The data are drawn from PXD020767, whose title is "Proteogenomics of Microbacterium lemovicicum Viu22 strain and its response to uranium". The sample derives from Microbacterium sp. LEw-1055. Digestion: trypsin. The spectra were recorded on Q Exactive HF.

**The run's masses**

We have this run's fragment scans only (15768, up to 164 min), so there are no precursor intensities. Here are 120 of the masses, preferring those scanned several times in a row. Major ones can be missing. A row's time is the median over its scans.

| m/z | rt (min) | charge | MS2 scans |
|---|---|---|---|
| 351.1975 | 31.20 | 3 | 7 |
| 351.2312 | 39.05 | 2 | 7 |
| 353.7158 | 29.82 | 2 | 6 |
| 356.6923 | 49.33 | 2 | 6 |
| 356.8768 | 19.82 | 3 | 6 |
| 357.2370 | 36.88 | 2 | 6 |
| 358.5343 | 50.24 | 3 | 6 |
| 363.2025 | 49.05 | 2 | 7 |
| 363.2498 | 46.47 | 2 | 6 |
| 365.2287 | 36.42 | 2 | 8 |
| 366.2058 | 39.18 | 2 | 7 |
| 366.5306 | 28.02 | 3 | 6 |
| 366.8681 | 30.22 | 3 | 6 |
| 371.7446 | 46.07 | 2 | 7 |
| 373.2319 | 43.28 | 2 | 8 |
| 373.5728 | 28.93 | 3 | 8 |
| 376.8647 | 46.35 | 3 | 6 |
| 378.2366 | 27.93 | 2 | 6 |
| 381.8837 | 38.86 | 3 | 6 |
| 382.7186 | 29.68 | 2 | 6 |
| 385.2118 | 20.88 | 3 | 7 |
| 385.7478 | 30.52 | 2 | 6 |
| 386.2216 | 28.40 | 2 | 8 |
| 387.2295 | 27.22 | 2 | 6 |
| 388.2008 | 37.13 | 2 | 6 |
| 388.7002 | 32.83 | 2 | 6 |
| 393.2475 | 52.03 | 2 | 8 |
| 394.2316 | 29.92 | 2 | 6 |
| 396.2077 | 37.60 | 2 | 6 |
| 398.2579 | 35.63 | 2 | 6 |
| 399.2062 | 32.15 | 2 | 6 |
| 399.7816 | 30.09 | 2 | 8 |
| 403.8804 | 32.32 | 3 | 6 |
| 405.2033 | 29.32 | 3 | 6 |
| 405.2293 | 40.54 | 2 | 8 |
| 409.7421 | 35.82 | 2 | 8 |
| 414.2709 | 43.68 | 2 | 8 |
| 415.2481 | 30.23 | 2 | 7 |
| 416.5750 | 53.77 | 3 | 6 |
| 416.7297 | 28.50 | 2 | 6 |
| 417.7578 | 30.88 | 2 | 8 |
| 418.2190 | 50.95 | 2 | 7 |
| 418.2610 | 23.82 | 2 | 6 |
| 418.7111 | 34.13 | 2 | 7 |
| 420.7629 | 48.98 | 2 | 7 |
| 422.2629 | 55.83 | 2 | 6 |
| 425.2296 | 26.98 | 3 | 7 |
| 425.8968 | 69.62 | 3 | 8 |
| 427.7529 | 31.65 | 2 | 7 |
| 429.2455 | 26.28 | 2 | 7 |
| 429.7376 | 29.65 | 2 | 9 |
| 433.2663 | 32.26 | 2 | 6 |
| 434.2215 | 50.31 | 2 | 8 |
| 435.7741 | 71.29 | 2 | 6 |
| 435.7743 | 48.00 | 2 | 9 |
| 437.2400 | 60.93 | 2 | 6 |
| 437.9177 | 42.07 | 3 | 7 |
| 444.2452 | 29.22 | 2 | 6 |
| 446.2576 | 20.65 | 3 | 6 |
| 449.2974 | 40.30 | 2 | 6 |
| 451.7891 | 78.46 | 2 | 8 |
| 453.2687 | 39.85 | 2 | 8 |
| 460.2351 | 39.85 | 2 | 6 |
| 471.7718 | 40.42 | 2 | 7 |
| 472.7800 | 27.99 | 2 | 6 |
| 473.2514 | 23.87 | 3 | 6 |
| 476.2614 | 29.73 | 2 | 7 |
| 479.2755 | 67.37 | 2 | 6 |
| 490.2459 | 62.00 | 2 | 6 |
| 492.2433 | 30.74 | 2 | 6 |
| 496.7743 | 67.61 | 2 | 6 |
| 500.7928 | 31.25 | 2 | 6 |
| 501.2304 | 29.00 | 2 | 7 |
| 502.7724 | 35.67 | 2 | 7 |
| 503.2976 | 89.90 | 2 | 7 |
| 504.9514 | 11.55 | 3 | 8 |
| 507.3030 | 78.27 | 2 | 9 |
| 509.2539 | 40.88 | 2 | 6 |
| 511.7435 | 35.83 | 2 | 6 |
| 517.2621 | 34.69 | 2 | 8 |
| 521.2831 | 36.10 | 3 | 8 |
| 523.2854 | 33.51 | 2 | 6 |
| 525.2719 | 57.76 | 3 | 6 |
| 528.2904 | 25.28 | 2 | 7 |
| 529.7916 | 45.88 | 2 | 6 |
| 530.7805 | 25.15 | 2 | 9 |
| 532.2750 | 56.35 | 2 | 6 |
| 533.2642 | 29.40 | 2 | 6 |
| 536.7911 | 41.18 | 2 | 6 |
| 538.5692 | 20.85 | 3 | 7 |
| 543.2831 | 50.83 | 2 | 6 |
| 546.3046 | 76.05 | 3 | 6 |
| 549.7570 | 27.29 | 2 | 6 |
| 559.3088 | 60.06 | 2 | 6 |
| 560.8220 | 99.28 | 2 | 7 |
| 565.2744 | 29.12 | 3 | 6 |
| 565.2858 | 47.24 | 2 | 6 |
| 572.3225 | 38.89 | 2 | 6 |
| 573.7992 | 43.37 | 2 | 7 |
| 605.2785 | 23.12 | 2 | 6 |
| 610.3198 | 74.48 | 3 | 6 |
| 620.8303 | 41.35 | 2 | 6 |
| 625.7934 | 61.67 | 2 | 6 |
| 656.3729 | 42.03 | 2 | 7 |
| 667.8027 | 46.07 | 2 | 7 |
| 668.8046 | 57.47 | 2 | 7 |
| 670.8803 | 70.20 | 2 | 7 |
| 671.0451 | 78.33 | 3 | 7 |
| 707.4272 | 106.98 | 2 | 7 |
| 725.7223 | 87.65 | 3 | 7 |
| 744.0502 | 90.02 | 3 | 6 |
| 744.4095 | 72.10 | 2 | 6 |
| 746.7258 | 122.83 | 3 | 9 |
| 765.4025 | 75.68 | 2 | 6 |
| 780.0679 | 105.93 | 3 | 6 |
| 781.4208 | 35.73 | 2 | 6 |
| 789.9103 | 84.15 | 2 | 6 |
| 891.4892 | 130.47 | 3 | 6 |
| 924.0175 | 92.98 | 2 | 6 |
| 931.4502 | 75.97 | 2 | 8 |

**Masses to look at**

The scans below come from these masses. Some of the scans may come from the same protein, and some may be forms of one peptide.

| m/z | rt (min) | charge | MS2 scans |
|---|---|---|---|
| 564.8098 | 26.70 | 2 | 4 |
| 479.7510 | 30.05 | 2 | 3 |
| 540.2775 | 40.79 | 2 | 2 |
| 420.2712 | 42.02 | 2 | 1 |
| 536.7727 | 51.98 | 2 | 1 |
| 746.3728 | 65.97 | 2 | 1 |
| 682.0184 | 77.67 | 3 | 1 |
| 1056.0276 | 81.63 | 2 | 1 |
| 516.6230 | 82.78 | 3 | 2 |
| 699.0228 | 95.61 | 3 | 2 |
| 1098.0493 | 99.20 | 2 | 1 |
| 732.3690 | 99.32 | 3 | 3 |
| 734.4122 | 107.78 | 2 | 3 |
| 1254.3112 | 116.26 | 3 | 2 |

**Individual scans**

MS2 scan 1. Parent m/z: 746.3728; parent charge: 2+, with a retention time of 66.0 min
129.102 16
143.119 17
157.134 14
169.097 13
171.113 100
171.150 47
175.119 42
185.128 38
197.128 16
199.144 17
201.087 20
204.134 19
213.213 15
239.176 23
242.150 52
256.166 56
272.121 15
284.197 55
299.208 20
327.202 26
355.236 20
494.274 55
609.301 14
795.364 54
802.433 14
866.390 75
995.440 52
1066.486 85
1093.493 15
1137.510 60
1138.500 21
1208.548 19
Proposed peptides:
- VALAAAEAGEDFTAR | very high, 99%
Peaks accounted for: 171.113: b2+ | 1066.486: y10+ | 866.390: y8+ | 1137.510: y11+ | 256.166: int ALA | 284.197: b3+ | 494.274: y4+ | 795.364: y7+ | 995.440: y9+ | 175.119: y1+ | 185.128: int AL | 327.202: int ALAA | 201.087: int AE | 355.236: b4+ | 1208.548: y12+ | 143.119: a2+ | 609.301: y5+ | 157.134: int AL-CO

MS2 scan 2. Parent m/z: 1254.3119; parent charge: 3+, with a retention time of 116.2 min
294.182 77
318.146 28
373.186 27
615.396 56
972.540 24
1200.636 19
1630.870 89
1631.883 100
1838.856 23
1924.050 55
Proposed peptides:
- SEGTEPFQVAAAGGHADVLPPVPGYIEVELDKLQAR | low, 60%
Peaks accounted for: 1631.883: y14+ iso1 | 1630.870: y14+ | 615.396: y5+ | 1924.050: y17+ | 318.146: int PGY | 373.186: int PFQ | 972.540: y8+ | 1200.636: y10+

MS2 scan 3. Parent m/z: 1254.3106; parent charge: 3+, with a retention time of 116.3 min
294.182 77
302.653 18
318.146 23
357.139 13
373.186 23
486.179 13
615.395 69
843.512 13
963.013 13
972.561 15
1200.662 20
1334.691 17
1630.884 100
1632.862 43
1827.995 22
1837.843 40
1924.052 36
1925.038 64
Proposed peptides:
- SEGTEPFQVAAAGGHADVLPPVPGYIEVELDKLQAR | low, 60%
Peaks accounted for: 1630.884: y14+ | 294.182: int PPV | 615.395: y5+ | 1837.843: b19+ | 1924.052: y17+ | 318.146: int PGY | 373.186: int PFQ | 1200.662: y10+ | 972.561: y8+ | 843.512: y7+ | 486.179: b5-H2O+ | 357.139: b4-H2O+

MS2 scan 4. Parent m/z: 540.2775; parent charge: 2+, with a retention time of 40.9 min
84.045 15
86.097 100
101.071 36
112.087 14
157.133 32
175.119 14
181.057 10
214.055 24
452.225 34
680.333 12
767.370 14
Proposed peptides:
- IAQSLDGYGR | high, 90%
Peaks accounted for: 86.097: Imm-L/I | 101.071: Imm-Q | 452.225: y4+ | 157.133: a2+ | 84.045: Imm-Q-NH3 | 767.370: y7+ | 112.087: Imm-R-NH3 | 175.119: y1+ | 680.333: y6+

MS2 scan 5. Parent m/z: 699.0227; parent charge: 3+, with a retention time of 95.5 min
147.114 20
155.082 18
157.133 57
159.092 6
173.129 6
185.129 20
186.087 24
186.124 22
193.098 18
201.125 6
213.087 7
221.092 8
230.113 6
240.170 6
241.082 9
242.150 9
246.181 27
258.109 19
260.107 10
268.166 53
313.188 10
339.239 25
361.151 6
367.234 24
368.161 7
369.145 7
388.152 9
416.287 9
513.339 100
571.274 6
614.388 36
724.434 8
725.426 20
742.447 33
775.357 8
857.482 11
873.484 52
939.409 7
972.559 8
Proposed peptides:
- ALQEEFGYANVMQTPGLVK | very high, 99%
Peaks accounted for: 513.339: y5+ | 157.133: a2+ | 268.166: int PGL | 873.484: y8+ | 614.388: y6+ | 742.447: y7+ | 246.181: y2+ | 186.087: int AN | 367.234: int PGLV | 185.129: b2+ | 725.426: y7-NH3+ | 147.114: y1+ | 258.109: int QE | 155.082: int PG | 193.098: int GY-CO | 313.188: b3+ | 260.107: int MQ | 242.150: int LQ | 416.287: y4+ | 972.559: y9+ | 724.434: y7-H2O+ | 221.092: int GY | 775.357: b7+ | 368.161: int FGY | 230.113: int QT | 571.274: b5+

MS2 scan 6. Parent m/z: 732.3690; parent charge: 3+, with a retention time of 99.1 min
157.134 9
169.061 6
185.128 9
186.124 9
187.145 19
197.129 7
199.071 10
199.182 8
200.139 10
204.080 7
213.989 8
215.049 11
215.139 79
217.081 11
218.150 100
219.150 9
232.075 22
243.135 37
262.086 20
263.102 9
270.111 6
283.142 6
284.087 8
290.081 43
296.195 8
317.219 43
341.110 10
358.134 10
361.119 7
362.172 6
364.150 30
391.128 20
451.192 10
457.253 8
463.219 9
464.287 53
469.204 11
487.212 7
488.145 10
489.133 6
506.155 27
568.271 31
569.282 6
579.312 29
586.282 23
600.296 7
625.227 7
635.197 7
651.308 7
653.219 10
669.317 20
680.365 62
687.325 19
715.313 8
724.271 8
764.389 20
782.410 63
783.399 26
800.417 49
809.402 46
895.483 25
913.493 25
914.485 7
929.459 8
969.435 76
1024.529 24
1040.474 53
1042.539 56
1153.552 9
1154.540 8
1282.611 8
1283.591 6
Proposed peptides:
- EGDGKVTLIELAC(cam)ETDFVAK | very high, 99%
Peaks accounted for: 218.150: y2+ | 215.139: int TL | 969.435: y8+ | 782.410: b8-H2O+ | 680.365: y6+ | 1042.539: b10+ | 1040.474: y9+ | 464.287: y4+ | 800.417: b8+ | 809.402: y7+ | 317.219: y3+ | 290.081: int C(cam)E | 243.135: int IE | 568.271: b6-H2O+ | 364.150: int TDF | 579.312: y5+ | 506.155: int C(cam)ETD | 913.493: b9+ | 895.483: b9-H2O+ | 1024.529: b10-H2O+ | 586.282: b6+ | 232.075: int AC(cam) | 262.086: int C(cam)E-CO | 669.317: b7-H2O+ | 391.128: int C(cam)ET | 187.145: int TL-CO | 687.325: b7+ | 469.204: b5-H2O+ | 217.081: int TD | 341.110: b4-H2O+ | 200.139: y2-H2O+ | 199.071: int TD-H2O | 263.102: int DF | 219.150: y2+ iso1 | 186.124: int GK | 1153.552: y10+ | 185.128: int LA | 157.134: int LA-CO | 463.219: int TDFV | 284.087: b3-H2O+ | 457.253: b9++ | 1282.611: y11+ | 204.080: int AC(cam)-CO | 197.129: int TL-H2O | 361.119: int AC(cam)E | 487.212: b5+ | 362.172: int DFV | 169.061: b2-H2O+

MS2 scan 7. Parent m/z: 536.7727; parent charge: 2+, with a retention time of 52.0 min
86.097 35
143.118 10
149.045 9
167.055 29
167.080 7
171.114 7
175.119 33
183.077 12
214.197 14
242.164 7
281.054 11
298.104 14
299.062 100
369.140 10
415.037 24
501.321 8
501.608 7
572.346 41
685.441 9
Proposed peptides: none found

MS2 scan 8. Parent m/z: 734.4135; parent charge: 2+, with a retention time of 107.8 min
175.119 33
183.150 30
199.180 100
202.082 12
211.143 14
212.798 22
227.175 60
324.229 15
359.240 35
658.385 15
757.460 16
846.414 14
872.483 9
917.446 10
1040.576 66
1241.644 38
Proposed peptides:
- LINSPADVLADALR | very high, 99%
Peaks accounted for: 199.180: a2+ | 1040.576: y10+ | 227.175: b2+ | 1241.644: y12+ | 359.240: y3+ | 175.119: y1+ | 757.460: y7+ | 658.385: y6+ | 202.082: int NS | 872.483: y8+

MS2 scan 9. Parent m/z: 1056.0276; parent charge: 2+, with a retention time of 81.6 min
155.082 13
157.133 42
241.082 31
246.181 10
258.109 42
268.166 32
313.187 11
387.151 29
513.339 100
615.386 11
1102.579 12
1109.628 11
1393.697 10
Compared with scan 5, the neutral mass is about 15.99 Da heavier. Shared peaks include that scan's b3+, y2+ and y5+.
Proposed peptides:
- ALQEEFGYANVM(ox)QTPGLVK | high, 90%
Peaks accounted for: 513.339: y5+ | 258.109: int QE | 157.133: a2+ | 268.166: int PGL | 387.151: int QEE | 155.082: int PG | 1109.628: y11-CH4SO+ | 313.187: b3+ | 246.181: y2+

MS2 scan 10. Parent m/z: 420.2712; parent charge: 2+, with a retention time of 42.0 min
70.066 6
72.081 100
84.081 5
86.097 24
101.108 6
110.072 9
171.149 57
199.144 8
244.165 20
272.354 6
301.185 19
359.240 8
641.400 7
Proposed peptides:
- VVVGALGPK | high, 90%
Peaks accounted for: 72.081: Imm-V | 171.149: a2+ | 86.097: Imm-L/I | 244.165: y2+ | 301.185: y3+ | 199.144: b2+ | 641.400: y7+ | 101.108: Imm-K | 70.066: Imm-P | 84.081: Imm-K-NH3

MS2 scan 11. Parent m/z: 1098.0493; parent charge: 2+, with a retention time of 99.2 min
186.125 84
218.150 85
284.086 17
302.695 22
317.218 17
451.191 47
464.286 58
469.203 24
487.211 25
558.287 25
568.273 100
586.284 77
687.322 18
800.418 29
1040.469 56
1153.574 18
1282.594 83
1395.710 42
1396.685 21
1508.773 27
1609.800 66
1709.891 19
The same neutral mass as scan 6, at another charge and at about the same time. Shared peaks include scan 6's b7+, b8+, y2+, y3+, y4+, y9+, y10+ and y11+.
Proposed peptides:
- EGDGKVTLIELAC(cam)ETDFVAK | very high, 99%
Peaks accounted for: 568.273: b6-H2O+ | 218.150: y2+ | 186.125: int GK | 1282.594: y11+ | 586.284: b6+ | 1609.800: y14+ | 464.286: y4+ | 1040.469: y9+ | 1395.710: y12+ | 800.418: b8+ | 1508.773: y13+ | 558.287: a6+ | 487.211: b5+ | 469.203: b5-H2O+ | 1153.574: y10+ | 687.322: b7+ | 317.218: y3+ | 284.086: b3-H2O+

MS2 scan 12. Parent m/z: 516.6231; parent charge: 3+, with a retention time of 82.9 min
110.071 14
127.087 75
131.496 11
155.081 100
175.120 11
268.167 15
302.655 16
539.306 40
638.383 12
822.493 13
Proposed peptides:
- GPLIDTEALVAHVGR | high, 90%
Peaks accounted for: 155.081: b2+ | 127.087: a2+ | 539.306: y5+ | 268.167: b3+ | 110.071: Imm-H | 822.493: y8+ | 638.383: y6+ | 175.120: y1+

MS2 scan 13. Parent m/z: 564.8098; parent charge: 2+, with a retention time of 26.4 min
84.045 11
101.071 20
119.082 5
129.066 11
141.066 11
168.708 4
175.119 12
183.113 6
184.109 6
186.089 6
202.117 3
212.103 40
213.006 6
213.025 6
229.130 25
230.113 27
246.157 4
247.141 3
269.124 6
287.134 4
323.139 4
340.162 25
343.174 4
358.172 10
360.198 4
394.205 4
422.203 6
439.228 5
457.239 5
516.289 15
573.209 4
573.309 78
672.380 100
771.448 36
Proposed peptides:
- AGTQVVGGVNAR | very high, 99%
Peaks accounted for: 672.380: y7+ | 573.309: y6+ | 212.103: b3-H2O+ | 771.448: y8+ | 230.113: b3+ | 229.130: y2-NH3+ | 340.162: b4-H2O+ | 101.071: a2+ | 516.289: y5+ | 175.119: y1+ | 84.045: Imm-Q-NH3 | 129.066: b2+ | 358.172: b4+ | 269.124: int GTQ-H2O | 186.089: int NA | 457.239: b5+ | 439.228: b5-H2O+ | 287.134: int GTQ | 343.174: y3-NH3+ | 246.157: y2+ | 360.198: y3+ | 202.117: a3+

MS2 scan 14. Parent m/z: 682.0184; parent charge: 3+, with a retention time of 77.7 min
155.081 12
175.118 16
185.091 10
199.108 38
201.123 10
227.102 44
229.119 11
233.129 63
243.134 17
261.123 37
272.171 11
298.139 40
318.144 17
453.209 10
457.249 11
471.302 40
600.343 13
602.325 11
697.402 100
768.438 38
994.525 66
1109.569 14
Proposed peptides:
- YGPYLEVIDPEAPEAKPR | very high, 99%
Peaks accounted for: 697.402: y6+ | 994.525: y9+ | 233.129: int PY-CO | 227.102: int PE | 298.139: int PEA | 471.302: y4+ | 768.438: y7+ | 199.108: int PE-CO | 261.123: int PY | 318.144: b3+ | 243.134: int LE | 175.118: y1+ | 1109.569: y10+ | 600.343: y5+ | 155.081: int GP | 272.171: y2+ | 229.119: int EV | 201.123: int EV-CO

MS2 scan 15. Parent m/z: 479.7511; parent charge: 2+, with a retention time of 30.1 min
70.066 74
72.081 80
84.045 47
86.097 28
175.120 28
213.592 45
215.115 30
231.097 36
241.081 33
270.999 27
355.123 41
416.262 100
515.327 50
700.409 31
Proposed peptides:
- EEGGAVALGR | high, 90%
Peaks accounted for: 416.262: y4+ | 72.081: Imm-V | 515.327: y5+ | 84.045: Imm-E-H2O | 355.123: b4-H2O+ | 231.097: a2+ | 241.081: b2-H2O+ | 700.409: y8+ | 215.115: y2-NH3+ | 175.120: y1+ | 86.097: Imm-L/I

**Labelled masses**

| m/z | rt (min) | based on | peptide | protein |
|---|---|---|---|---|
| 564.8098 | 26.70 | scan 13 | AGTQVVGGVNAR | sucD |
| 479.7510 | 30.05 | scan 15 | EEGGAVALGR | OpcA protein (A0A147EZU4) |
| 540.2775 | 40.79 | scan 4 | IAQSLDGYGR | - |
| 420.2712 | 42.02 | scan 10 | VVVGALGPK | - |
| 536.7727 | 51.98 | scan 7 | unknown | - |
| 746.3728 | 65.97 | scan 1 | VALAAAEAGEDFTAR | - |
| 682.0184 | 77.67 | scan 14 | YGPYLEVIDPEAPEAKPR | - |
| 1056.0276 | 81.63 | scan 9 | ALQEEFGYANVM(ox)QTPGLVK | - |
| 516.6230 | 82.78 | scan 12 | GPLIDTEALVAHVGR | - |
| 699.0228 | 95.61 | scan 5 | ALQEEFGYANVMQTPGLVK | - |
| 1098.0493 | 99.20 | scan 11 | EGDGKVTLIELAC(cam)ETDFVAK | - |
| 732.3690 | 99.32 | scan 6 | EGDGKVTLIELAC(cam)ETDFVAK | - |
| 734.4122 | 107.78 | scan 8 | LINSPADVLADALR | - |
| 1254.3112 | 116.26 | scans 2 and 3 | SEGTEPFQVAAAGGHADVLPPVPGYIEVELDKLQAR (uncertain) | - |